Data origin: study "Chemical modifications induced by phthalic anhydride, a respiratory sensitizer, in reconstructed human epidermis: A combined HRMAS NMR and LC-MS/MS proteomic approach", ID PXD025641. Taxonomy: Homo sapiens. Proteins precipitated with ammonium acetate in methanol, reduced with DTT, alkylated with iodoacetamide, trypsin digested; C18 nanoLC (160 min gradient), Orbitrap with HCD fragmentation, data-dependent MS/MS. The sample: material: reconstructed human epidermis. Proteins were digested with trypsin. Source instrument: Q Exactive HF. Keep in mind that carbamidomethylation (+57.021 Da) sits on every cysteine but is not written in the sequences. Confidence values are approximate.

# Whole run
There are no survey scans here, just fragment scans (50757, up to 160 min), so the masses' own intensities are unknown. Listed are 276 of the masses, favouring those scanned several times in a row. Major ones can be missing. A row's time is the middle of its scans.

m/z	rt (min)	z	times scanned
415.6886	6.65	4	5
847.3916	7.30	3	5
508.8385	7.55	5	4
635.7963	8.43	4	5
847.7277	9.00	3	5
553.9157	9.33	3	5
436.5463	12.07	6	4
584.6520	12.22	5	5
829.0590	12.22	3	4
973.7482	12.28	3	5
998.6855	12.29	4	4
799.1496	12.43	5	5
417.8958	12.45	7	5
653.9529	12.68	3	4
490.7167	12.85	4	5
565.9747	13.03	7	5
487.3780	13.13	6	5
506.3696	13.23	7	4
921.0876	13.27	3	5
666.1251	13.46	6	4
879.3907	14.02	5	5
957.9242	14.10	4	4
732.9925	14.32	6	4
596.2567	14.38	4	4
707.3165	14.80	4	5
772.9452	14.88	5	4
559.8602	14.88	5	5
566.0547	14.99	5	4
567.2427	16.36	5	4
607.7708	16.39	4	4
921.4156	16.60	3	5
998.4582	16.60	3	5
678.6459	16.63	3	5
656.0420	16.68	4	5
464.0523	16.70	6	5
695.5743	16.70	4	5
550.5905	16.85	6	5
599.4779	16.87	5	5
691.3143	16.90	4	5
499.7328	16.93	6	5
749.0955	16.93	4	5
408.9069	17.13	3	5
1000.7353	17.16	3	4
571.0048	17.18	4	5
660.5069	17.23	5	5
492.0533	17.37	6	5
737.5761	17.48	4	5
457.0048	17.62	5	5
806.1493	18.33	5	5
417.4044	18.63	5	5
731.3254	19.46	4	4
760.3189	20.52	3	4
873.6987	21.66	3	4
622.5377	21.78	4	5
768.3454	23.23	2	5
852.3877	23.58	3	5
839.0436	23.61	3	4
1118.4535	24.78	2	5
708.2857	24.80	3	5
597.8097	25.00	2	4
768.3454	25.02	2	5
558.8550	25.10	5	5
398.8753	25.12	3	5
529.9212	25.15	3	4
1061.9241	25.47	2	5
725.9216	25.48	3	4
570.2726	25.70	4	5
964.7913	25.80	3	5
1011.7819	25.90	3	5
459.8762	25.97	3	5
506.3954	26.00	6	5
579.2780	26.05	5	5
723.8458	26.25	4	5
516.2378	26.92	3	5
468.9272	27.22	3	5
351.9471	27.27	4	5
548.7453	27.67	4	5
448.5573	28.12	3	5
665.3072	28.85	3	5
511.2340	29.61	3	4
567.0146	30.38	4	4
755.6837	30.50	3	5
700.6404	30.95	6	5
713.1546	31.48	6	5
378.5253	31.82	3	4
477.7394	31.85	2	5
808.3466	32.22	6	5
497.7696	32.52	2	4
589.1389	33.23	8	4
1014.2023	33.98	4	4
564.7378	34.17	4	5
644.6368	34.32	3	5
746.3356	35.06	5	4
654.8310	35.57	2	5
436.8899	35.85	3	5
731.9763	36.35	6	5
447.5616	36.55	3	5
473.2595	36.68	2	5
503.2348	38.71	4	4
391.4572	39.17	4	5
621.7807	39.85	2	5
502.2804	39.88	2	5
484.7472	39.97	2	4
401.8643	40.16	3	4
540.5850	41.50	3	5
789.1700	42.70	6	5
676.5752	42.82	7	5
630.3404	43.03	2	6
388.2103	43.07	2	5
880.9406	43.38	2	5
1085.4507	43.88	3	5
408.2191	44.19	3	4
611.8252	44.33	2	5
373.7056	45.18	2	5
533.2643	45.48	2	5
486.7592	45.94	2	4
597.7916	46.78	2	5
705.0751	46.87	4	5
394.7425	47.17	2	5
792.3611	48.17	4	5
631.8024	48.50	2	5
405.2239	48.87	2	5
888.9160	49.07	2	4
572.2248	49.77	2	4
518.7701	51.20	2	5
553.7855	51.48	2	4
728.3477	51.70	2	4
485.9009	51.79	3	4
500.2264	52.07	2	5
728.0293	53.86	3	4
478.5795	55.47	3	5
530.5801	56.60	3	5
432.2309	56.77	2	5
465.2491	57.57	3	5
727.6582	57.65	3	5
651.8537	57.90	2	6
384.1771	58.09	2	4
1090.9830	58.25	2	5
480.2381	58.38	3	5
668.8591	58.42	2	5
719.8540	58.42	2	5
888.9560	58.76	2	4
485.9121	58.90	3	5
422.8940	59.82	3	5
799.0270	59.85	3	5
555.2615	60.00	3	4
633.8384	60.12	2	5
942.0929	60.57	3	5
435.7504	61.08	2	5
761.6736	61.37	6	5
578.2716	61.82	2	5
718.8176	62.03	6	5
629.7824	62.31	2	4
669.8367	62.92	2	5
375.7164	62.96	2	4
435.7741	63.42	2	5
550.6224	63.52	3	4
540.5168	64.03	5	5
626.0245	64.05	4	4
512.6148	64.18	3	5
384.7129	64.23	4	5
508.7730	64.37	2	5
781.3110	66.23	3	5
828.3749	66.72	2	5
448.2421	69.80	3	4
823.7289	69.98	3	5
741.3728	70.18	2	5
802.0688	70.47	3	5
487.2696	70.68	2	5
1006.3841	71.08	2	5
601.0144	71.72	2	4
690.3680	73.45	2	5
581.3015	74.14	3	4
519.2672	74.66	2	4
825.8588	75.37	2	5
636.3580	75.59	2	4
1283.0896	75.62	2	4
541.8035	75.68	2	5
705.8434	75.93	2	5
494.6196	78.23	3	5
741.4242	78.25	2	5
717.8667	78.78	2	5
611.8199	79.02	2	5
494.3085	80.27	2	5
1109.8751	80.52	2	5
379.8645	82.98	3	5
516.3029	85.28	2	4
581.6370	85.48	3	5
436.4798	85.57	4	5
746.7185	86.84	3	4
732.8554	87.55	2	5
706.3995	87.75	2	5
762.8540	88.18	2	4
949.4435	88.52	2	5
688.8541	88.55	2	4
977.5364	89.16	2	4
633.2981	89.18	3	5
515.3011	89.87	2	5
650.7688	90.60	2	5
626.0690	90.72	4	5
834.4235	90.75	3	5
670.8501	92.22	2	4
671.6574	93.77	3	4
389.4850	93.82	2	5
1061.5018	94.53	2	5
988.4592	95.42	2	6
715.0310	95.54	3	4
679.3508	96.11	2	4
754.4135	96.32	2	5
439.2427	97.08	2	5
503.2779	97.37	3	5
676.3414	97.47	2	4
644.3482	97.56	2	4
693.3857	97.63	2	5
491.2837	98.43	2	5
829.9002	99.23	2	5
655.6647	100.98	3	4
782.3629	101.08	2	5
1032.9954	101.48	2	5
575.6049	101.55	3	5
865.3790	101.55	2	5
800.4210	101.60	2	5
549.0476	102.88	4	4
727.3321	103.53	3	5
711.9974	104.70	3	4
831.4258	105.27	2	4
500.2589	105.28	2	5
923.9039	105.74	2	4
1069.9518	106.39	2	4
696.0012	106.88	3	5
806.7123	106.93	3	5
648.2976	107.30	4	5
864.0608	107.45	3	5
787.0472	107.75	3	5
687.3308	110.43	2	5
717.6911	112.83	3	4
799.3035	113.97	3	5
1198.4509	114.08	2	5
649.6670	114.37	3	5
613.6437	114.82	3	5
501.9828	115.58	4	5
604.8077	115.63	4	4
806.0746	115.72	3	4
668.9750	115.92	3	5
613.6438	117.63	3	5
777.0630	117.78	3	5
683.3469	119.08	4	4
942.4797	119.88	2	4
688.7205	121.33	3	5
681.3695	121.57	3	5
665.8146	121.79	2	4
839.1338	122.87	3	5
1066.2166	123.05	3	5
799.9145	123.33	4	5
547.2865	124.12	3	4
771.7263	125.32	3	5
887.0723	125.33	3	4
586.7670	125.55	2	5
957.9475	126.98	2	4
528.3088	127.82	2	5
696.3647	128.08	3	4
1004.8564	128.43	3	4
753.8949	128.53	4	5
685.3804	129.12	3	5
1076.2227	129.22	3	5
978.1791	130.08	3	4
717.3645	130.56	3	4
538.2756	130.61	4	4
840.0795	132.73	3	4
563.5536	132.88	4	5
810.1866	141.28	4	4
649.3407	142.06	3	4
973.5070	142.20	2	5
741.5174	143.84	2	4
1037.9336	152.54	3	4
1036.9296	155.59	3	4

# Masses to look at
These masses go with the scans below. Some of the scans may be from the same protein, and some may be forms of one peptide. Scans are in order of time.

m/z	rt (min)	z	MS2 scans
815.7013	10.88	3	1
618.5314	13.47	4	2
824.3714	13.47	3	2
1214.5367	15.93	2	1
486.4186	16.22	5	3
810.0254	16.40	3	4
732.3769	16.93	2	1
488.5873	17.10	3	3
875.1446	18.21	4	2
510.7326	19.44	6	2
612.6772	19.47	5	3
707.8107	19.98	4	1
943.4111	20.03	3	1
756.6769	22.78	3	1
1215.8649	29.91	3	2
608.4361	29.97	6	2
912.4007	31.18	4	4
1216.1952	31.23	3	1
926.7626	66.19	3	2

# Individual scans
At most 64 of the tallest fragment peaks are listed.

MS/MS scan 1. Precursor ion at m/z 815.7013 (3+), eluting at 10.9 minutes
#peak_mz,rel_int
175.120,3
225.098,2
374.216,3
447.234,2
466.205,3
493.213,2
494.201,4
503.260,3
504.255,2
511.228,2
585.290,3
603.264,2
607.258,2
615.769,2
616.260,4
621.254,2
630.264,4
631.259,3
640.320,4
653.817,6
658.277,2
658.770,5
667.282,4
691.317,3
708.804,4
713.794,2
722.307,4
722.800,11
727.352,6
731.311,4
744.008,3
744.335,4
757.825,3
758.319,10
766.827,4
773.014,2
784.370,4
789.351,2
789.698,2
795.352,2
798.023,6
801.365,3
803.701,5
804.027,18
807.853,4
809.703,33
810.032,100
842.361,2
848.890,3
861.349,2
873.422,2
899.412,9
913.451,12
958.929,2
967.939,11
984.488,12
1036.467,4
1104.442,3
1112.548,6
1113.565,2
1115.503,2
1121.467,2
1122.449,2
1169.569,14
Fragment annotation:
175.12,y1
374.22,y3
503.26,y4
640.32,y5
727.35,y6
913.45,y8
984.49,y9
1112.55,y10
1169.57,y11
585.29,y11++
653.82,y12++
784.37,y15++
848.89,y16++
899.41,y17++
967.94,y18++
1036.47,y19++
1115.50,y21++
744.01,y21+++
773.01,y22+++
511.23,b5
667.28,b13++
731.31,b14++
766.83,b15++
958.93,y18-H2O++
493.21,b5-H2O
494.20,b5-NH3
631.26,b6-NH3
861.35,b8-NH3
1121.47,b11-H2O
1122.45,b11-NH3
658.28,b13-H2O++
658.77,b13-NH3++
722.31,b14-H2O++
722.80,b14-NH3++
757.83,b15-H2O++
758.32,b15-NH3++
807.85,b16-NH3++
809.70,p-H2O+++
810.03,p-NH3+++
225.10,internal-SH
466.21,internal-HEQA
Matches: {"QSGTHHTESSSHGQAVSSHEQAR": "secure, 99%"}

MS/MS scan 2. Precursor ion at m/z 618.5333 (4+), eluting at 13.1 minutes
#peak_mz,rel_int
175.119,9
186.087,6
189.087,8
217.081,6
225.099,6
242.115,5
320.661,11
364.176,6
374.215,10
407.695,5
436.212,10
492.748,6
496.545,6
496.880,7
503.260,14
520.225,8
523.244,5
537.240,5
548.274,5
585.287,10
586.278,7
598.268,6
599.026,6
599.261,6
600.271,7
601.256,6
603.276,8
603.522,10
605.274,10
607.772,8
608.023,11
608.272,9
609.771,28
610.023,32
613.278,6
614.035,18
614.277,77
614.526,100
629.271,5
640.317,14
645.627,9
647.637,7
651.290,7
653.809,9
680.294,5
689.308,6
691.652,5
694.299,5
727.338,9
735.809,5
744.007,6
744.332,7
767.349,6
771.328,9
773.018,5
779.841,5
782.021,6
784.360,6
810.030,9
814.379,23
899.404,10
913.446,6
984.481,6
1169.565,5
Relative to scan 1, the neutral mass is about 26.02 Da heavier. Recurring here: that scan's y9, y11, y11++, y12++, y15++, y17++, y21+++ and y22+++. Shifted by that mass, divided by the ion's charge: scan 1's b5 to 537.24, b13++ to 680.29, b15++ to 779.84.
Fragment annotation:
175.12,y1
374.22,y3
503.26,y4
640.32,y5
320.66,y5++
727.34,y6
364.18,y6++
814.38,y7
407.70,y7++
913.45,y8
984.48,y9
492.75,y9++
1169.57,y11
585.29,y11++
653.81,y12++
436.21,y12+++
784.36,y15++
523.24,y15+++
899.40,y17++
645.63,y18+++
744.01,y21+++
773.02,y22+++
242.12,b2
537.24,b5
680.29,b13++
496.55,b14+++
779.84,b15++
520.23,b15+++
735.81,b14-NH3++
771.33,b15-NH3++
614.04,p-H2O++++
614.28,p-NH3++++
186.09,internal-GQ
189.09,internal-ES-CO
217.08,internal-ES
225.10,internal-SH
496.88,b14+++ M+1
614.53,p-NH3++++ M+1
Matches: {"[Delta:H(2)C(2)]-QSGTHHTESSSHGQAVSSHEQAR": "probable, 85%", "anything else": "outside chance, 15%"}

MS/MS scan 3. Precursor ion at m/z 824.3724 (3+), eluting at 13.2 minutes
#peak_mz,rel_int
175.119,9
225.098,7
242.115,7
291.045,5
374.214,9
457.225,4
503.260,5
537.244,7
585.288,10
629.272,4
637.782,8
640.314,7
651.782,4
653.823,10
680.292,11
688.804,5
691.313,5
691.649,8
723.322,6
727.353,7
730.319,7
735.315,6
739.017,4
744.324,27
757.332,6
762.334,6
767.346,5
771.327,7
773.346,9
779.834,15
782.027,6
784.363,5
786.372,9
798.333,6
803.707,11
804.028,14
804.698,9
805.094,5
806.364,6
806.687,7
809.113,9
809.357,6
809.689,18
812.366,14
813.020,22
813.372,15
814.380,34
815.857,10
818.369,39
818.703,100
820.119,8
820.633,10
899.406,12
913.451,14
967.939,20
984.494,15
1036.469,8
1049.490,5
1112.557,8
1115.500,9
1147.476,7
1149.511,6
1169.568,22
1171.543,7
Same neutral mass as scan 2, in a different charge state and at about the same time. The peaks in common include that scan's y7, y8, y9, y11, y11++, y12++, y15++ and y17++.
Fragment annotation:
175.12,y1
374.21,y3
503.26,y4
640.31,y5
727.35,y6
814.38,y7
913.45,y8
457.23,y8++
984.49,y9
1112.56,y10
1169.57,y11
585.29,y11++
653.82,y12++
784.36,y15++
899.41,y17++
967.94,y18++
1036.47,y19++
1115.50,y21++
242.12,b2
537.24,b5
651.78,b12++
680.29,b13++
744.32,b14++
779.83,b15++
757.33,b7-H2O
1147.48,b11-H2O
735.32,b14-H2O++
771.33,b15-NH3++
818.37,p-H2O+++
818.70,p-NH3+++
225.10,internal-SH
Matches: {"[Delta:H(2)C(2)]-QSGTHHTESSSHGQAVSSHEQAR": "probable, 85%", "anything else": "outside chance, 15%"}

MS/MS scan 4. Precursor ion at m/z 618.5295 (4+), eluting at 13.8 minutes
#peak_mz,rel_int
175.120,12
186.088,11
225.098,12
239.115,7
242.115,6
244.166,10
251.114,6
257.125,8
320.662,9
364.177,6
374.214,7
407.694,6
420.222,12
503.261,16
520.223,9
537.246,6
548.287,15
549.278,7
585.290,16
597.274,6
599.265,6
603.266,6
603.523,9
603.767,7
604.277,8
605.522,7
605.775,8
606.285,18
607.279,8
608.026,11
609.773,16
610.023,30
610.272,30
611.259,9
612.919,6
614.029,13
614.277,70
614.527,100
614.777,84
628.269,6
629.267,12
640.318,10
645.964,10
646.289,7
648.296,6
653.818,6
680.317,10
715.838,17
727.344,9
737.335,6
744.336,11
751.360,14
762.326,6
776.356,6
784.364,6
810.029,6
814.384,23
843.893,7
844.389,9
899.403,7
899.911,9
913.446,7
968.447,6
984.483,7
Same neutral mass as scan 3, at another charge. Recurring here: scan 3's y6, y7, y8, y9, y11++, y12++, y15++ and y17++.
Fragment annotation:
175.12,y1
374.21,y3
503.26,y4
640.32,y5
320.66,y5++
727.34,y6
364.18,y6++
814.38,y7
407.69,y7++
913.45,y8
984.48,y9
585.29,y11++
653.82,y12++
784.36,y15++
899.40,y17++
242.12,b2
537.25,b5
520.22,b15+++
611.26,b18+++
614.03,p-H2O++++
614.28,p-NH3++++
257.13,internal-GQA
614.53,p-NH3++++ M+1
614.78,p-NH3++++ M+2
899.91,y17++ M+1
Matches: {"[Delta:H(2)C(2)]-QSGTHHTESSSHGQAVSSHEQAR": "probable, 85%", "anything else": "outside chance, 15%"}

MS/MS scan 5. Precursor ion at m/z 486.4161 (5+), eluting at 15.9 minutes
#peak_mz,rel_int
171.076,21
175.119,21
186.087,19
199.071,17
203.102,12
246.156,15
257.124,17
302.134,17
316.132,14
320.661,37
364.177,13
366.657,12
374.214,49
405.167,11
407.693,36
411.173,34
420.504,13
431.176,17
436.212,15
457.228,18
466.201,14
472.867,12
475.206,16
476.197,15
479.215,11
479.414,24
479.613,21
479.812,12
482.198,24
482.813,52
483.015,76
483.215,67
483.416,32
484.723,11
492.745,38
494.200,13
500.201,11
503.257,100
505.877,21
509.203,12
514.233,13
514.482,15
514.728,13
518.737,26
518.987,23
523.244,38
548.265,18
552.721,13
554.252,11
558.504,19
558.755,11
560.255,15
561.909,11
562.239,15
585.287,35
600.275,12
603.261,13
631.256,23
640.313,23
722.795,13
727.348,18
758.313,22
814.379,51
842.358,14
Relative to scan 1, this peptide measures about 17.04 Da lighter. The peaks in common include that scan's y1, y3, y4, y5, y6 and y11++. Shifted by that mass, divided by the ion's charge: scan 1's b5 to 494.20, b14++ to 722.80, b15++ to 758.31.
Fragment annotation:
175.12,y1
246.16,y2
374.21,y3
503.26,y4
640.31,y5
320.66,y5++
727.35,y6
364.18,y6++
814.38,y7
407.69,y7++
457.23,y8++
492.75,y9++
585.29,y11++
436.21,y12+++
523.24,y15+++
199.07,b2
494.20,b5
631.26,b6
316.13,b6++
366.66,b7++
431.18,b8++
420.50,b12+++
722.80,b14++
482.20,b14+++
758.31,b15++
505.88,b15+++
548.27,y10-NH3++
509.20,b10-H2O++
552.72,b11-H2O++
842.36,b17-H2O++
171.08,a2
466.20,a5
603.26,a6
482.81,p-H2O^5
483.02,p-NH3^5
186.09,internal-GQ
257.12,internal-GQA
483.22,p-NH3^5 M+1
483.42,p-NH3^5 M+2
Matches: {"[Gln->pyro-Glu]-QSGTHHTESSSHGQAVSSHEQAR": "secure, 99%"}

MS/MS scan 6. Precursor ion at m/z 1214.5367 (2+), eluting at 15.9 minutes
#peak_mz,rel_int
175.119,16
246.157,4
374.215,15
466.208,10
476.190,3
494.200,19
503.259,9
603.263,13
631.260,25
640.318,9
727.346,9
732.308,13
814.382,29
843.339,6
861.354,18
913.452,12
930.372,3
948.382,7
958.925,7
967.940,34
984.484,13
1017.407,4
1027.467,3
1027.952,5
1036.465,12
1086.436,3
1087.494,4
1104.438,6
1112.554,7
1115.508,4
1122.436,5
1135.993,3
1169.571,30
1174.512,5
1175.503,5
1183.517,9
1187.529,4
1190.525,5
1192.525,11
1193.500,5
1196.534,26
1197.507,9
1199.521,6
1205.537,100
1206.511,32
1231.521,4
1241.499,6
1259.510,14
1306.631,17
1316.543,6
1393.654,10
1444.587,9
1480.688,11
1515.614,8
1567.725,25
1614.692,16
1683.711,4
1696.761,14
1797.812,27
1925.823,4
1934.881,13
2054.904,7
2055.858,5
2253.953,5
Same neutral mass as scan 5, at another charge and at about the same time. Recurring here: that scan's b6, y1, y2, y3, y4, y5, y6 and y7.
Fragment annotation:
175.12,y1
246.16,y2
374.22,y3
503.26,y4
640.32,y5
727.35,y6
814.38,y7
913.45,y8
984.48,y9
1112.55,y10
1169.57,y11
1306.63,y12
1393.65,y13
1480.69,y14
1567.73,y15
1696.76,y16
1797.81,y17
1934.88,y18
967.94,y18++
1036.47,y19++
1115.51,y21++
494.20,b5
631.26,b6
732.31,b7
861.35,b8
948.38,b9
1122.44,b11
1259.51,b12
1316.54,b13
1444.59,b14
1515.61,b15
1614.69,b16
1925.82,b19
2253.95,b22
958.93,y18-H2O++
2054.90,y19-NH3
1027.47,y19-H2O++
1027.95,y19-NH3++
476.19,b5-H2O
843.34,b8-H2O
930.37,b9-H2O
1017.41,b10-H2O
1104.44,b11-H2O
1241.50,b12-H2O
1683.71,b17-H2O
466.21,a5
603.26,a6
1205.54,p-H2O++
Matches: {"[Gln->pyro-Glu]-QSGTHHTESSSHGQAVSSHEQAR": "secure, 99%"}

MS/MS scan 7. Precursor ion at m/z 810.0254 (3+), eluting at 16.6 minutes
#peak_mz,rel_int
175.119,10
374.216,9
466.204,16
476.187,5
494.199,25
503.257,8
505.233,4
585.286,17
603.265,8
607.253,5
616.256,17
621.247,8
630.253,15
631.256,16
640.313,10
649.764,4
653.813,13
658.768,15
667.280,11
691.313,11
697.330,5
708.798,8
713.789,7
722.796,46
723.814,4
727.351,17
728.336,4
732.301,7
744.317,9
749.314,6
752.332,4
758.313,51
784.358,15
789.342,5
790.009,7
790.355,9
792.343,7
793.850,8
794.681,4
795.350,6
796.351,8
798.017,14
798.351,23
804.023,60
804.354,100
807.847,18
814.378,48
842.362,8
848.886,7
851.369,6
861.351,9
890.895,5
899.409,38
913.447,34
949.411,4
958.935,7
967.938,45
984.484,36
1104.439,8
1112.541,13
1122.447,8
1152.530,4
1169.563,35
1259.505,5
The same neutral mass as scan 6, in a different charge state. Recurring here: that scan's y5, y6, y7, y8, y9, y10, y11 and y18++.
Fragment annotation:
175.12,y1
374.22,y3
503.26,y4
640.31,y5
727.35,y6
814.38,y7
913.45,y8
984.48,y9
1112.54,y10
1169.56,y11
585.29,y11++
653.81,y12++
697.33,y13++
784.36,y15++
848.89,y16++
899.41,y17++
967.94,y18++
494.20,b5
631.26,b6
732.30,b7
861.35,b8
1122.45,b11
1259.51,b12
630.25,b12++
658.77,b13++
722.80,b14++
758.31,b15++
807.85,b16++
851.37,b17++
1152.53,y11-NH3
890.90,y17-NH3++
958.94,y18-H2O++
476.19,b5-H2O
1104.44,b11-H2O
621.25,b12-H2O++
649.76,b13-H2O++
713.79,b14-H2O++
749.31,b15-H2O++
842.36,b17-H2O++
466.20,a5
603.27,a6
804.02,p-H2O+++
804.35,p-NH3+++
Matches: {"[Gln->pyro-Glu]-QSGTHHTESSSHGQAVSSHEQAR": "secure, 99%"}

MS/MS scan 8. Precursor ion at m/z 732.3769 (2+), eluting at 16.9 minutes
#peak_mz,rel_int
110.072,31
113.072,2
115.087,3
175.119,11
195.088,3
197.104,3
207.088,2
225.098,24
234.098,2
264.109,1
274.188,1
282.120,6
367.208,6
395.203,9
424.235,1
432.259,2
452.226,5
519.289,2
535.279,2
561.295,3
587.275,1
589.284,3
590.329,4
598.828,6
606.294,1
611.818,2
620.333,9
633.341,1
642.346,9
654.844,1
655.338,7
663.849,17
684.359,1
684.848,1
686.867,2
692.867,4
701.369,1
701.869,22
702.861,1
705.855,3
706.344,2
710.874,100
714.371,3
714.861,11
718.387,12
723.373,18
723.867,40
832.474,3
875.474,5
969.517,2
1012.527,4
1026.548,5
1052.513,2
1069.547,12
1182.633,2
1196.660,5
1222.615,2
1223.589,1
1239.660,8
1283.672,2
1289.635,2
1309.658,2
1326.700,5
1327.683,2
Fragment annotation:
175.12,y1
274.19,y2
432.26,y4
519.29,y5
590.33,y6
718.39,y7
875.47,y8
1012.53,y9
1069.55,y10
535.28,y10++
1182.63,y11
1239.66,y12
620.33,y12++
1326.70,y13
663.85,y13++
225.10,b2
282.12,b3
395.20,b4
452.23,b5
589.28,b6
1289.64,b13
1052.51,y10-NH3
1222.62,y12-NH3
611.82,y12-NH3++
1309.66,y13-NH3
654.84,y13-H2O++
655.34,y13-NH3++
207.09,b2-H2O
264.11,b3-H2O
587.28,b12-NH3++
197.10,a2
367.21,a4
723.37,p-H2O++
723.87,p-NH3++
195.09,internal-GH
110.07,immonium H
Matches: {"HSGIGHR[Deamidated]QASSAVR": "probable, 90%"}

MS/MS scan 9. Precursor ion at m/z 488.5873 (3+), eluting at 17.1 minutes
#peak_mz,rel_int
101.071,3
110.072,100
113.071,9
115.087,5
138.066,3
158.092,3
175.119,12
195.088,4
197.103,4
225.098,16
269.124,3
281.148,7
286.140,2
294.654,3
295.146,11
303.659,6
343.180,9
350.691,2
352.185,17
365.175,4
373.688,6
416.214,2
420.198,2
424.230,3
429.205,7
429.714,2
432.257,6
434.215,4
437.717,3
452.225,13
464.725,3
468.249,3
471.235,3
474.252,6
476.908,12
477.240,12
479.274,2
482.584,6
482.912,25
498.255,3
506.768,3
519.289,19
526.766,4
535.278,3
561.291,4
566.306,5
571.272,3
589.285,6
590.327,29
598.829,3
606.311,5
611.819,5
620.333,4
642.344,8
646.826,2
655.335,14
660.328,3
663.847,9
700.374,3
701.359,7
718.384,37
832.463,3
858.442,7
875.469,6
The same neutral mass as scan 8, at another charge and at about the same time. The peaks in common include that scan's y4, y5, y6, y7, y8, y10++, y12++ and y13++.
Fragment annotation:
175.12,y1
432.26,y4
519.29,y5
590.33,y6
718.38,y7
875.47,y8
506.77,y9++
535.28,y10++
620.33,y12++
663.85,y13++
225.10,b2
452.23,b5
589.29,b6
295.15,b6++
373.69,b7++
437.72,b8++
158.09,y1-NH3
700.37,y7-H2O
701.36,y7-NH3
350.69,y7-H2O++
858.44,y8-NH3
498.26,y9-NH3++
526.77,y10-NH3++
611.82,y12-NH3++
655.34,y13-NH3++
434.22,b5-H2O
571.27,b6-H2O
286.14,b6-H2O++
365.18,b7-NH3++
429.21,b8-NH3++
464.73,b9-NH3++
197.10,a2
424.23,a5
561.29,a6
482.58,p-H2O+++
482.91,p-NH3+++
195.09,internal-GH
101.07,immonium Q
110.07,immonium H
Matches: {"HSGIGHR[Deamidated]QASSAVR": "probable, 90%"}

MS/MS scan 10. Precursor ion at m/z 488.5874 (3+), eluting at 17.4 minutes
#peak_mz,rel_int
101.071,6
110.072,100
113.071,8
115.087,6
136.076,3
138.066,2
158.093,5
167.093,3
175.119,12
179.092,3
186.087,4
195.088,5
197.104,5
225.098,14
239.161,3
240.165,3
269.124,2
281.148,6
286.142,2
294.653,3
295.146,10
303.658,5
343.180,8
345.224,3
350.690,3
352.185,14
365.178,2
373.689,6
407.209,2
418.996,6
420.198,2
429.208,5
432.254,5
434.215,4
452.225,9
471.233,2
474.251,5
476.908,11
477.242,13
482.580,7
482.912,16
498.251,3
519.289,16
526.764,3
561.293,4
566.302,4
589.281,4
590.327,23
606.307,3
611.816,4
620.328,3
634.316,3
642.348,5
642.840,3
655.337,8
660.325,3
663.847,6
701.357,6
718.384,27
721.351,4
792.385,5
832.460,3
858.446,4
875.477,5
The same precursor as scan 9 and at about the same time. Recurring here: scan 9's y1, y4, y5, y6, y7, y8, y12++ and y13++.
Fragment annotation:
175.12,y1
345.22,y3
432.25,y4
519.29,y5
590.33,y6
718.38,y7
875.48,y8
620.33,y12++
663.85,y13++
225.10,b2
452.23,b5
589.28,b6
295.15,b6++
373.69,b7++
158.09,y1-NH3
701.36,y7-NH3
350.69,y7-H2O++
858.45,y8-NH3
498.25,y9-NH3++
526.76,y10-NH3++
611.82,y12-NH3++
655.34,y13-NH3++
434.22,b5-H2O
286.14,b6-H2O++
365.18,b7-NH3++
429.21,b8-NH3++
197.10,a2
561.29,a6
482.58,p-H2O+++
482.91,p-NH3+++
167.09,internal-GH-CO
195.09,internal-GH
101.07,immonium Q
110.07,immonium H
Matches: {"HSGIGHR[Deamidated]QASSAVR": "probable, 90%"}

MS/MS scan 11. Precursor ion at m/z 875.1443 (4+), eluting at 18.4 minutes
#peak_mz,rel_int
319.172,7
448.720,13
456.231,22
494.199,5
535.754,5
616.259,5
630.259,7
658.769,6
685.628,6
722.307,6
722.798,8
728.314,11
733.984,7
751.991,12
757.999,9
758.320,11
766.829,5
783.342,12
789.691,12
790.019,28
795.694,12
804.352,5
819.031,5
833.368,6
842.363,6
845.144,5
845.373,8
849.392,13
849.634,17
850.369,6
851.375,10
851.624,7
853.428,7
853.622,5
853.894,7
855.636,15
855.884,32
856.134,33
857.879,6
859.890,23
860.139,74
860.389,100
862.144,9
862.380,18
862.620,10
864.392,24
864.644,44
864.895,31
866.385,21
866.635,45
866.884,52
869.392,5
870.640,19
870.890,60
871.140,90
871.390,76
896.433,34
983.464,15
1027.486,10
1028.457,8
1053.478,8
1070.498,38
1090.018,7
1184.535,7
Fragment annotation:
319.17,y3
456.23,y4
766.83,b15++
859.89,b17++
758.00,b22+++
494.20,b5-NH3
630.26,b12-NH3++
658.77,b13-NH3++
722.31,b14-H2O++
722.80,b14-NH3++
758.32,b15-NH3++
851.38,b17-NH3++
870.64,p-NH3++++
860.39,b17++ M+1
870.89,p-NH3++++ M+1
871.14,p-NH3++++ M+2
871.39,p-NH3++++ M+3
Matches: {"QSGTHHTESSSHGQAVSSHEQ[Deamidated]ARSSPGERHGSR via the M+1 peak": "outside chance, 25%", "QSGTHHTESSSHGQAVSSHEQARSSPGERHGSR via the M+2 peak": "outside chance, 20%", "QSGTHHTESSSHGQ[Deamidated]AVSSHEQARSSPGERHGSR via the M+1 peak": "outside chance, 5%", "Q[Deamidated]SGTHHTESSSHGQAVSSHEQARSSPGERHGSR via the M+1 peak": "outside chance, 5%", "anything else": "uncertain, 45%"}

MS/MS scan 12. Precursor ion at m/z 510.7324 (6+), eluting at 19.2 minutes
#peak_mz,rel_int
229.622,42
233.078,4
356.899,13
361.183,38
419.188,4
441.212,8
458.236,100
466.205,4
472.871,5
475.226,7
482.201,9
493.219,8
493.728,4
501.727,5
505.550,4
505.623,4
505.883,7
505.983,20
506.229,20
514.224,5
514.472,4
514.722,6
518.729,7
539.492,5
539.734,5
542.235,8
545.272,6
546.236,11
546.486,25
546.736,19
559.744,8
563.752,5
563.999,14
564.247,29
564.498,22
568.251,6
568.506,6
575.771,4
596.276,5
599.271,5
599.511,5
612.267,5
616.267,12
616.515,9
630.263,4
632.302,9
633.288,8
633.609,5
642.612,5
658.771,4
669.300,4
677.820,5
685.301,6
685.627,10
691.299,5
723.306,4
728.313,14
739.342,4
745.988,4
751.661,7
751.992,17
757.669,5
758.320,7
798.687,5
Fragment annotation:
361.18,y3
458.24,y4
229.62,y4++
545.27,y5
632.30,y6
691.30,b20+++
441.21,y4-NH3
493.22,b5-H2O
658.77,b13-NH3++
758.32,b15-NH3++
Matches: {"QSGTHHTESSSHGQAVSSHEQ[Deamidated]ARSSPGER": "outside chance, 20%", "QSGTHHTESSSHGQ[Deamidated]AVSSHEQARSSPGER": "outside chance, 20%", "QSGTHHTESSSHGQAVSSHEQARSSPGER via the M+1 peak": "outside chance, 15%", "Q[Deamidated]SGTHHTESSSHGQAVSSHEQARSSPGER": "outside chance, 5%", "anything else": "uncertain, 40%"}

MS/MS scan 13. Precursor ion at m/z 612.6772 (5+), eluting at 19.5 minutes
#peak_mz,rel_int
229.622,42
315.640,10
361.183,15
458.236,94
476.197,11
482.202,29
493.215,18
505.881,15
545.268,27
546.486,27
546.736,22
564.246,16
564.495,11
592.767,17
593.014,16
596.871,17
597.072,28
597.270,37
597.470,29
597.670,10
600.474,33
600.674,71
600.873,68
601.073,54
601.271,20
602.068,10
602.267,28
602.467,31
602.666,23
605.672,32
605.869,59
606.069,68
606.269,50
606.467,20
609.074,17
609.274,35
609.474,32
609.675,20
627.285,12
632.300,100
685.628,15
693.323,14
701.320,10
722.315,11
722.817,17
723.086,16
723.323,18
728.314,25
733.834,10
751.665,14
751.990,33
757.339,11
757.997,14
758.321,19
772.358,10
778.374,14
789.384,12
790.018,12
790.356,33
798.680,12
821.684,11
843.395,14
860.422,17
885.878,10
Fragment annotation:
361.18,y3
458.24,y4
229.62,y4++
545.27,y5
632.30,y6
789.38,y7
860.42,y8
772.36,y7-NH3
843.40,y8-NH3
493.22,b5-H2O
315.64,b6-H2O++
758.32,b15-NH3++
609.07,p-H2O^5
609.27,p-NH3^5
482.20,internal-SHEQ
609.47,p-NH3^5 M+1
609.68,p-NH3^5 M+2
Matches: {"QSGTHHTESSSHGQAVSSHEQAR[Deamidated]SSPGER": "uncertain, 40%", "anything else": "uncertain, 60%"}

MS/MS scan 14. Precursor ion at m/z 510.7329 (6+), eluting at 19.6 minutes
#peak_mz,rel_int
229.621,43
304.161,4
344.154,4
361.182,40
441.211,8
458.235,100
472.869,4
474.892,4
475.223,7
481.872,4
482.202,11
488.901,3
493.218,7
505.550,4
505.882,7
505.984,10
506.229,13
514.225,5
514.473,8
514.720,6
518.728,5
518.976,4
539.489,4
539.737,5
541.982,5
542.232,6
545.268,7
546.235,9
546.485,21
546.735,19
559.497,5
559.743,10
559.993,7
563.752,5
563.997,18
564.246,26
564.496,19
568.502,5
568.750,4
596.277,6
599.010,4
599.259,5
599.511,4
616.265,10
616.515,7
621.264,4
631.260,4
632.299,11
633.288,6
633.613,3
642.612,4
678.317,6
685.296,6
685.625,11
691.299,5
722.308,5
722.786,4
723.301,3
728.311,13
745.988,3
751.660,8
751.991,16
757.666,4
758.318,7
Fragment annotation:
304.16,y2
361.18,y3
458.24,y4
229.62,y4++
545.27,y5
632.30,y6
691.30,b20+++
757.67,b22+++
344.15,y3-NH3
441.21,y4-NH3
493.22,b5-H2O
631.26,b6-NH3
722.31,b14-H2O++
758.32,b15-NH3++
482.20,internal-SHEQ
Matches: {"QSGTHHTESSSHGQAVSSHEQARSSPGER via the M+1 peak": "uncertain, 45%", "QSGTHHTESSSHGQAVSSHEQ[Deamidated]ARSSPGER": "outside chance, 20%", "QSGTHHTESSSHGQ[Deamidated]AVSSHEQARSSPGER": "outside chance, 20%", "anything else": "outside chance, 15%"}

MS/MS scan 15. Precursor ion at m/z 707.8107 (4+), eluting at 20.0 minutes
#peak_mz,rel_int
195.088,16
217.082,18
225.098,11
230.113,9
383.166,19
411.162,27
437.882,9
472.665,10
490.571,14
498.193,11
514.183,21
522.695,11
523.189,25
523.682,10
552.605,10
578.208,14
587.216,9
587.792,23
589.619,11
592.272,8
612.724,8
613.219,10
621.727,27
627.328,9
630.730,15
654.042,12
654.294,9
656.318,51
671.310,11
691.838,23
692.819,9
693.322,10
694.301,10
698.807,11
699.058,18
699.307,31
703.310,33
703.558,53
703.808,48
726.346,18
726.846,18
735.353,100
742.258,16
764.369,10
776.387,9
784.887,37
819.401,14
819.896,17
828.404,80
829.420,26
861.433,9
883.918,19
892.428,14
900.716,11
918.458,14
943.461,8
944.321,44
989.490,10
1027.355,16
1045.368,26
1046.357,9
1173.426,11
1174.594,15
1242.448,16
Fragment annotation:
861.43,y7
918.46,y8
989.49,y9
587.79,y11++
656.32,y12++
437.88,y12+++
691.84,y13++
735.35,y14++
490.57,y14+++
784.89,y15++
828.40,y16++
552.61,y16+++
892.43,y17++
217.08,b2
411.16,b4
498.19,b5
742.26,b7
944.32,b9
472.67,b9++
1045.37,b10
523.19,b10++
1173.43,b11
587.22,b11++
630.73,b12++
726.35,y14-H2O++
726.85,y14-NH3++
819.40,y16-H2O++
819.90,y16-NH3++
883.92,y17-NH3++
1027.36,b10-H2O
514.18,b10-H2O++
578.21,b11-H2O++
1242.45,b12-H2O
621.73,b12-H2O++
383.17,a4
703.31,p-H2O++++
703.56,p-NH3++++
195.09,internal-GH
225.10,internal-HS
230.11,internal-TQ
703.81,p-NH3++++ M+1
Matches: {"SEGHSEDSDTQSVSAHGQAGPHQQSHK": "secure, 99%"}

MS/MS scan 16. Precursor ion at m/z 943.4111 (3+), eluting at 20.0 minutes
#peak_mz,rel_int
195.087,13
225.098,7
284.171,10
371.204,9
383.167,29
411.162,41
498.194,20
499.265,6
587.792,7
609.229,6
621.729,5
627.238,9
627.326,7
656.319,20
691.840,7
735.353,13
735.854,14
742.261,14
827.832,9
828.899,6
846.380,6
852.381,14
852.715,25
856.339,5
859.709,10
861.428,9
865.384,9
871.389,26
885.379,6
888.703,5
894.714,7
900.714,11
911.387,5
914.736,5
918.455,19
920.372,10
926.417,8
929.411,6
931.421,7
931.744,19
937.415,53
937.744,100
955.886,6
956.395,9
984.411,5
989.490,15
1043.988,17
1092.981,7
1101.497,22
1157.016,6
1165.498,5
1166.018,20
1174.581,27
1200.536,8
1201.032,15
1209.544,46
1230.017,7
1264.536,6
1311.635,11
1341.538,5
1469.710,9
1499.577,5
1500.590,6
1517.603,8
The same neutral mass as scan 15, in a different charge state and at about the same time. Recurring here: scan 15's b7, y7, y8, y9, y11++, y12++, y13++ and y14++.
Fragment annotation:
284.17,y2
371.20,y3
499.27,y4
627.33,y5
861.43,y7
918.46,y8
989.49,y9
1174.58,y11
587.79,y11++
1311.64,y12
656.32,y12++
691.84,y13++
1469.71,y14
735.35,y14++
1043.99,y20++
1101.50,y21++
1166.02,y22++
1209.54,y23++
852.38,y24+++
871.39,y25+++
411.16,b4
498.19,b5
627.24,b6
742.26,b7
1517.60,b15
827.83,b16++
856.34,b17++
920.37,b18++
955.89,b19++
984.41,b20++
1165.50,b23++
1341.54,b26++
1092.98,y21-NH3++
1157.02,y22-H2O++
1200.54,y23-H2O++
1201.03,y23-NH3++
609.23,b6-H2O
621.73,b12-H2O++
1499.58,b15-H2O
1500.59,b15-NH3
1264.54,b25-NH3++
383.17,a4
937.42,p-H2O+++
937.74,p-NH3+++
195.09,internal-GH
225.10,internal-HS
735.85,y14++ M+1
852.72,y24+++ M+1
956.40,b19++ M+1
Matches: {"SEGHSEDSDTQSVSAHGQAGPHQQSHK": "secure, 99%"}

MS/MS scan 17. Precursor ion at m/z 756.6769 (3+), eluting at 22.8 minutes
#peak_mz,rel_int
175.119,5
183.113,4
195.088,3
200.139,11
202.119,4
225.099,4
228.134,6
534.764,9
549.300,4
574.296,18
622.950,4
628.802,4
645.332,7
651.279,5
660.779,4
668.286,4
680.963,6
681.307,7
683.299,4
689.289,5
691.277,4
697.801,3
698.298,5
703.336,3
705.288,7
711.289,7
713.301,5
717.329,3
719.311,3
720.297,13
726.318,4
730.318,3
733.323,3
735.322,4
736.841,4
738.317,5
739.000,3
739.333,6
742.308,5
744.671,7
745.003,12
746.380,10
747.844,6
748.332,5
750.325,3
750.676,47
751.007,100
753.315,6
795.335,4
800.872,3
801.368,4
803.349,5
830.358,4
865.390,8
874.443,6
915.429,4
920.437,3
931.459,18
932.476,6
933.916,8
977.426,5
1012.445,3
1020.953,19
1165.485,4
Fragment annotation:
175.12,y1
574.30,y6
645.33,y7
746.38,y8
874.44,y9
931.46,y10
534.76,y11++
628.80,y13++
736.84,y15++
800.87,y16++
865.39,y17++
933.92,y18++
1020.95,y20++
228.13,b2
697.80,b13++
651.28,b6-NH3
660.78,b12-NH3++
689.29,b13-NH3++
753.32,b14-NH3++
803.35,b15-H2O++
200.14,a2
750.68,p-H2O+++
751.01,p-NH3+++
195.09,internal-HG
225.10,internal-SH
698.30,b13++ M+1
801.37,y16++ M+1
Matches: {"QVSSHEQSESTHGQTAPSTGGR": "secure, 99%"}

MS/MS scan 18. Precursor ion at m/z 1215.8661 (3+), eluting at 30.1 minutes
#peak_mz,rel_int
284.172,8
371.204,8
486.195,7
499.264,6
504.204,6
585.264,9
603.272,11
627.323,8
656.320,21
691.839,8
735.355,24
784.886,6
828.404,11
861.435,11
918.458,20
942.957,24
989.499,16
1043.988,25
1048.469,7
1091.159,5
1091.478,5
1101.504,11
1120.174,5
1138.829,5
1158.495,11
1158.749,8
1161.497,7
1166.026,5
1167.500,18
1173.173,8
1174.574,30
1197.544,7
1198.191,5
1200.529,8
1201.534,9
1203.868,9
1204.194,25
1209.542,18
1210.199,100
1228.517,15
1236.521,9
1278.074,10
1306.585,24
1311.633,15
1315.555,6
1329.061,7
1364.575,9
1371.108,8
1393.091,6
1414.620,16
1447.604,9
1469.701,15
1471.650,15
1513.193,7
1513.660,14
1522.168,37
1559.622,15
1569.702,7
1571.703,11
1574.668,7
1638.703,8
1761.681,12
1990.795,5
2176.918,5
Against scan 15, the neutral mass is about 817.36 Da heavier. Shared peaks include that scan's y7, y8, y9, y12++, y13++, y14++, y15++ and y16++. Shifted by that mass: that scan's b4 to 1228.52 (b13 here), b5 to 1315.56 (b14 here), b7 to 1559.62 (b16 here), b9 to 1761.68 (b18 here), b11 to 1990.80 (b20 here).
Fragment annotation:
284.17,y2
371.20,y3
499.26,y4
627.32,y5
861.44,y7
918.46,y8
989.50,y9
1174.57,y11
1311.63,y12
656.32,y12++
691.84,y13++
1469.70,y14
735.36,y14++
784.89,y15++
828.40,y16++
942.96,y18++
1043.99,y20++
1101.50,y21++
1166.03,y22++
1209.54,y23++
1278.07,y24++
1306.59,y25++
1371.11,y26++
1414.62,y27++
1471.65,y28++
1522.17,y29++
1571.70,y30++
504.20,b6
603.27,b7
1091.48,b12
1228.52,b13
1315.56,b14
1559.62,b16
1761.68,b18
1990.80,b20
2176.92,b22
1236.52,b25++
1329.06,b27++
1364.58,b28++
1393.09,b29++
1200.53,y23-H2O++
1513.66,y29-NH3++
486.20,b6-H2O
585.26,b7-H2O
1210.20,p-NH3+++
Matches: {"GSSGSQVTNSEGHSEDSDTQSVSAHGQAGPHQQSHK": "secure, 99%"}

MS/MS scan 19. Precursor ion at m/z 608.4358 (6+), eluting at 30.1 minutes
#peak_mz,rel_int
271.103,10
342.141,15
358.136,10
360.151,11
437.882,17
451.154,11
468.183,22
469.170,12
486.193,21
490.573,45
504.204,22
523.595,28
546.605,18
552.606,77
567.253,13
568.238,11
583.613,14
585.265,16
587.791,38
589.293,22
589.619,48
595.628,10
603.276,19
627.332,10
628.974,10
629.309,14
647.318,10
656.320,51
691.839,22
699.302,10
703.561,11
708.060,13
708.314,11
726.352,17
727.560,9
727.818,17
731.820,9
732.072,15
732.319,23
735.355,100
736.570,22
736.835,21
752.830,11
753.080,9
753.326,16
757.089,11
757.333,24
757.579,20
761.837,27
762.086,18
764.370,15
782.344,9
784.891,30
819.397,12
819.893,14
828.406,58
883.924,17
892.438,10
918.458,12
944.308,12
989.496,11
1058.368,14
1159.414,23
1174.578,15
The same neutral mass as scan 18, in a different charge state and at about the same time. Shared peaks include scan 18's y8, y9, y11, y12++, y13++, y14++, y15++ and y16++.
Fragment annotation:
918.46,y8
989.50,y9
1174.58,y11
587.79,y11++
656.32,y12++
437.88,y12+++
691.84,y13++
735.36,y14++
490.57,y14+++
784.89,y15++
523.60,y15+++
828.41,y16++
552.61,y16+++
892.44,y17++
628.97,y18+++
504.20,b6
603.28,b7
647.32,y12-H2O++
726.35,y14-H2O++
819.40,y16-H2O++
819.89,y16-NH3++
883.92,y17-NH3++
271.10,b4-H2O
358.14,b5-H2O
486.19,b6-H2O
585.27,b7-H2O
360.15,internal-SGSQ
469.17,internal-HSED
629.31,y18+++ M+1
Matches: {"GSSGSQVTNSEGHSEDSDTQSVSAHGQAGPHQQSHK": "probable, 90%"}

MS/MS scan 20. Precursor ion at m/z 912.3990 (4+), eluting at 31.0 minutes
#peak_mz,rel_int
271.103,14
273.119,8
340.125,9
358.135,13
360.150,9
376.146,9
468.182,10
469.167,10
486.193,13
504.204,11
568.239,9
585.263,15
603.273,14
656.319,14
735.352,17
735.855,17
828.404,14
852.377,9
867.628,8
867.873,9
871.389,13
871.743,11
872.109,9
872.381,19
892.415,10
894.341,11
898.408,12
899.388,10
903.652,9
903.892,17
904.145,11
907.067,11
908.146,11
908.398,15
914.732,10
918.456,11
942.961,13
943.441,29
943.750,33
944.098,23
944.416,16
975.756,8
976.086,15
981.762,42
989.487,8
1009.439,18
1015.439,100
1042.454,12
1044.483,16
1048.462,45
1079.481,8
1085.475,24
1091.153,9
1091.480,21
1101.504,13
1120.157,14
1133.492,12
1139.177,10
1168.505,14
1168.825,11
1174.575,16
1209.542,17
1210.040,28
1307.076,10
Fragment annotation:
918.46,y8
989.49,y9
1174.58,y11
656.32,y12++
735.35,y14++
828.40,y16++
942.96,y18++
1101.50,y21++
1209.54,y23++
852.38,y24+++
871.39,y25+++
376.15,b5
504.20,b6
603.27,b7
271.10,b4-H2O
358.14,b5-H2O
486.19,b6-H2O
585.26,b7-H2O
273.12,internal-GSQ
360.15,internal-SGSQ
469.17,internal-HSED
735.86,y14++ M+1
1210.04,y23++ M+1
Matches: {"GSSGSQVTNSEGHSEDSDTQSVSAHGQAGPHQQSHK via the M+1 peak": "uncertain, 60%", "GSSGSQVTN[Deamidated]SEGHSEDSDTQSVSAHGQAGPHQQSHK": "outside chance, 25%", "anything else": "outside chance, 15%"}

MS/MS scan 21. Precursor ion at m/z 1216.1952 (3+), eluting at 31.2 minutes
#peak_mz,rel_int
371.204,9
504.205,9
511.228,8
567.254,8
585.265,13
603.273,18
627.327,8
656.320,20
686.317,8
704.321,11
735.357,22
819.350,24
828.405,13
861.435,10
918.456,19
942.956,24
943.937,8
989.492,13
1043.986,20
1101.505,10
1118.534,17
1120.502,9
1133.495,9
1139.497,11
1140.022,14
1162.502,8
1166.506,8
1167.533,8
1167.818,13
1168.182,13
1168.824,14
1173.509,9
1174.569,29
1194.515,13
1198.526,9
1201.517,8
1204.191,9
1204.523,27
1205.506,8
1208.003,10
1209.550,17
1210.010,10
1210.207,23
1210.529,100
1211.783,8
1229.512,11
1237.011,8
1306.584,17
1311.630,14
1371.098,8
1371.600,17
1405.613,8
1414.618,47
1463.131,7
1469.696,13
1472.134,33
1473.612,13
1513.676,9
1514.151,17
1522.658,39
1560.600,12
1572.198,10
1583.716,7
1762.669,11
Relative to scan 18, this peptide measures about 0.99 Da heavier. Shared peaks include scan 18's y16++, y18++, y20++, y21++, y23++, y25++, y26++ and y27++. Shifted by that mass, divided by the ion's charge: scan 18's b13 to 1229.51, b16 to 1560.60, b18 to 1762.67, b25++ to 1237.01, y28++ to 1472.13.
Fragment annotation:
371.20,y3
627.33,y5
861.44,y7
918.46,y8
989.49,y9
1174.57,y11
1311.63,y12
656.32,y12++
1469.70,y14
735.36,y14++
828.41,y16++
942.96,y18++
1043.99,y20++
1101.51,y21++
1209.55,y23++
1306.58,y25++
1371.10,y26++
1414.62,y27++
1472.13,y28++
1522.66,y29++
1572.20,y30++
1168.18,y34+++
504.21,b6
603.27,b7
704.32,b8
819.35,b9
1229.51,b13
1560.60,b16
1762.67,b18
1237.01,b25++
1405.61,y27-H2O++
1463.13,y28-H2O++
1514.15,y29-NH3++
585.27,b7-H2O
686.32,b8-H2O
1201.52,a13
1210.21,p-H2O+++
1210.53,p-NH3+++
1371.60,y26++ M+1
Matches: {"GSSGSQVTN[Deamidated]SEGHSEDSDTQSVSAHGQAGPHQQSHK": "secure, 99%"}

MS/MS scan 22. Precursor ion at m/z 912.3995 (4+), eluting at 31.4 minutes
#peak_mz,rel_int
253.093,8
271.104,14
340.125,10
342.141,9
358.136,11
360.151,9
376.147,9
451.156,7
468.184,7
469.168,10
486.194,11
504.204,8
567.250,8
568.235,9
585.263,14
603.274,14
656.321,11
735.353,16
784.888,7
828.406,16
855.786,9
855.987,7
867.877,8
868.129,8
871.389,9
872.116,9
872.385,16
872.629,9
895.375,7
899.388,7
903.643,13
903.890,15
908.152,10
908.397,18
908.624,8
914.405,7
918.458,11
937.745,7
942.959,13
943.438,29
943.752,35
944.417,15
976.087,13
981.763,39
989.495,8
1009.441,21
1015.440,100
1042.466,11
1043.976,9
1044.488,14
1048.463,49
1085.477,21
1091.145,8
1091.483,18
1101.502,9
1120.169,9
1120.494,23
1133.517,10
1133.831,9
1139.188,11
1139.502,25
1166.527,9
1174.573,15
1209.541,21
Fragment annotation:
918.46,y8
989.50,y9
1174.57,y11
656.32,y12++
735.35,y14++
784.89,y15++
828.41,y16++
942.96,y18++
1101.50,y21++
1209.54,y23++
871.39,y25+++
914.41,y26+++
376.15,b5
504.20,b6
603.27,b7
271.10,b4-H2O
358.14,b5-H2O
486.19,b6-H2O
585.26,b7-H2O
360.15,internal-SGSQ
469.17,internal-HSED
Matches: {"GSSGSQVTNSEGHSEDSDTQSVSAHGQAGPHQQSHK via the M+1 peak": "favoured, 75%", "GSSGSQVTN[Deamidated]SEGHSEDSDTQSVSAHGQAGPHQQSHK": "outside chance, 10%"}

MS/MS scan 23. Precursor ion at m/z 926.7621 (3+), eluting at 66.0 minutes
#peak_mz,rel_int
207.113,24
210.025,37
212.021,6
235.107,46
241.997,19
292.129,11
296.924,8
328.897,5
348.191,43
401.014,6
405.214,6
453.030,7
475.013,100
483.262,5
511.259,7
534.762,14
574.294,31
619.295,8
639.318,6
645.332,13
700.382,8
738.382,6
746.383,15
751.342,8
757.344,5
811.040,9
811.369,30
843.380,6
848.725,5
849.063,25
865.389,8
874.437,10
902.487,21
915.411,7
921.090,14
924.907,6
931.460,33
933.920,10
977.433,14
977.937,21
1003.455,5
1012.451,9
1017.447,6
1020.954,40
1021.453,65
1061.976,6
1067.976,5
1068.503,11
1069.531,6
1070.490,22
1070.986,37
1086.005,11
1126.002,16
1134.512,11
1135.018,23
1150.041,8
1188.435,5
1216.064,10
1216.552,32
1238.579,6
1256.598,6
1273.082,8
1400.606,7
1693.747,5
Compared with scan 17, the neutral mass is about 510.26 Da heavier. The peaks in common include scan 17's y7, y8, y9, y10, y11++, y17++, y18++ and y20++. Moved by the same mass: that scan's b2 to 738.38 (b6 here).
Fragment annotation:
574.29,y6
645.33,y7
746.38,y8
874.44,y9
931.46,y10
534.76,y11++
1256.60,y13
865.39,y17++
933.92,y18++
977.43,y19++
1020.95,y20++
1070.49,y21++
1134.51,y22++
848.73,y24+++
235.11,b2
348.19,b3
511.26,b4
639.32,b5
738.38,b6
1238.58,y13-H2O
924.91,y18-H2O++
1061.98,y21-NH3++
1126.00,y22-NH3++
1693.75,b15-NH3
915.41,b16-H2O++
207.11,a2
483.26,a4
921.09,p-NH3+++
292.13,internal-YQ
405.21,internal-LYQ
977.94,y19++ M+1
1021.45,y20++ M+1
1070.99,y21++ M+1
1135.02,y22++ M+1
Matches: {"SFLYQVSSHEQSESTHGQTAPSTGGR": "secure, 99%"}

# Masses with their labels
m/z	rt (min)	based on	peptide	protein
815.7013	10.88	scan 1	QSGTHHTESSSHGQAVSSHEQAR	FLG
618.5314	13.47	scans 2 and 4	[Delta:H(2)C(2)]-QSGTHHTESSSHGQAVSSHEQAR	FLG
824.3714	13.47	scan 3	[Delta:H(2)C(2)]-QSGTHHTESSSHGQAVSSHEQAR	FLG
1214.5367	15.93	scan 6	[Gln->pyro-Glu]-QSGTHHTESSSHGQAVSSHEQAR	FLG
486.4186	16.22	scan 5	[Gln->pyro-Glu]-QSGTHHTESSSHGQAVSSHEQAR	FLG
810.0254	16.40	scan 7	[Gln->pyro-Glu]-QSGTHHTESSSHGQAVSSHEQAR	FLG
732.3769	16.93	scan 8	HSGIGHR[Deamidated]QASSAVR	FLG
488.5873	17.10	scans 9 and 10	HSGIGHR[Deamidated]QASSAVR	FLG
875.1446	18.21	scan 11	QSGTHHTESSSHGQAVSSHEQ[Deamidated]ARSSPGERHGSR via the M+1 peak (only a guess)	FLG, if the peptide is right
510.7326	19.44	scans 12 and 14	QSGTHHTESSSHGQAVSSHEQARSSPGER via the M+1 peak (uncertain)	FLG
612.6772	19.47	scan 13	QSGTHHTESSSHGQAVSSHEQAR[Deamidated]SSPGER (only a guess)	FLG, if the peptide is right
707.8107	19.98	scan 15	SEGHSEDSDTQSVSAHGQAGPHQQSHK	FLG
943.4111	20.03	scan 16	SEGHSEDSDTQSVSAHGQAGPHQQSHK	FLG
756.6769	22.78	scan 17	QVSSHEQSESTHGQTAPSTGGR	FLG
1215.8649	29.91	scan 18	GSSGSQVTNSEGHSEDSDTQSVSAHGQAGPHQQSHK	FLG
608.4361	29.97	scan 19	GSSGSQVTNSEGHSEDSDTQSVSAHGQAGPHQQSHK	FLG
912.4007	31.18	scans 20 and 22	GSSGSQVTNSEGHSEDSDTQSVSAHGQAGPHQQSHK via the M+1 peak (uncertain)	FLG
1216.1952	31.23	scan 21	GSSGSQVTN[Deamidated]SEGHSEDSDTQSVSAHGQAGPHQQSHK	FLG
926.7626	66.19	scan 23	SFLYQVSSHEQSESTHGQTAPSTGGR	FLG

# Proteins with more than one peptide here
- Scans 1, 2, 3, 4, 5, 6, 7, 8, 9, 10, 14, 15, 16, 17, 18, 19, 20, 21, 22 and 23: 7 peptides of Filaggrin (FLG, P20930). These scans cover residues 1328-1356, 1370-1383, 1389-1424 and 1440-1465 of its 4061 residues. Scans 11, 12 and 13 may belong here too.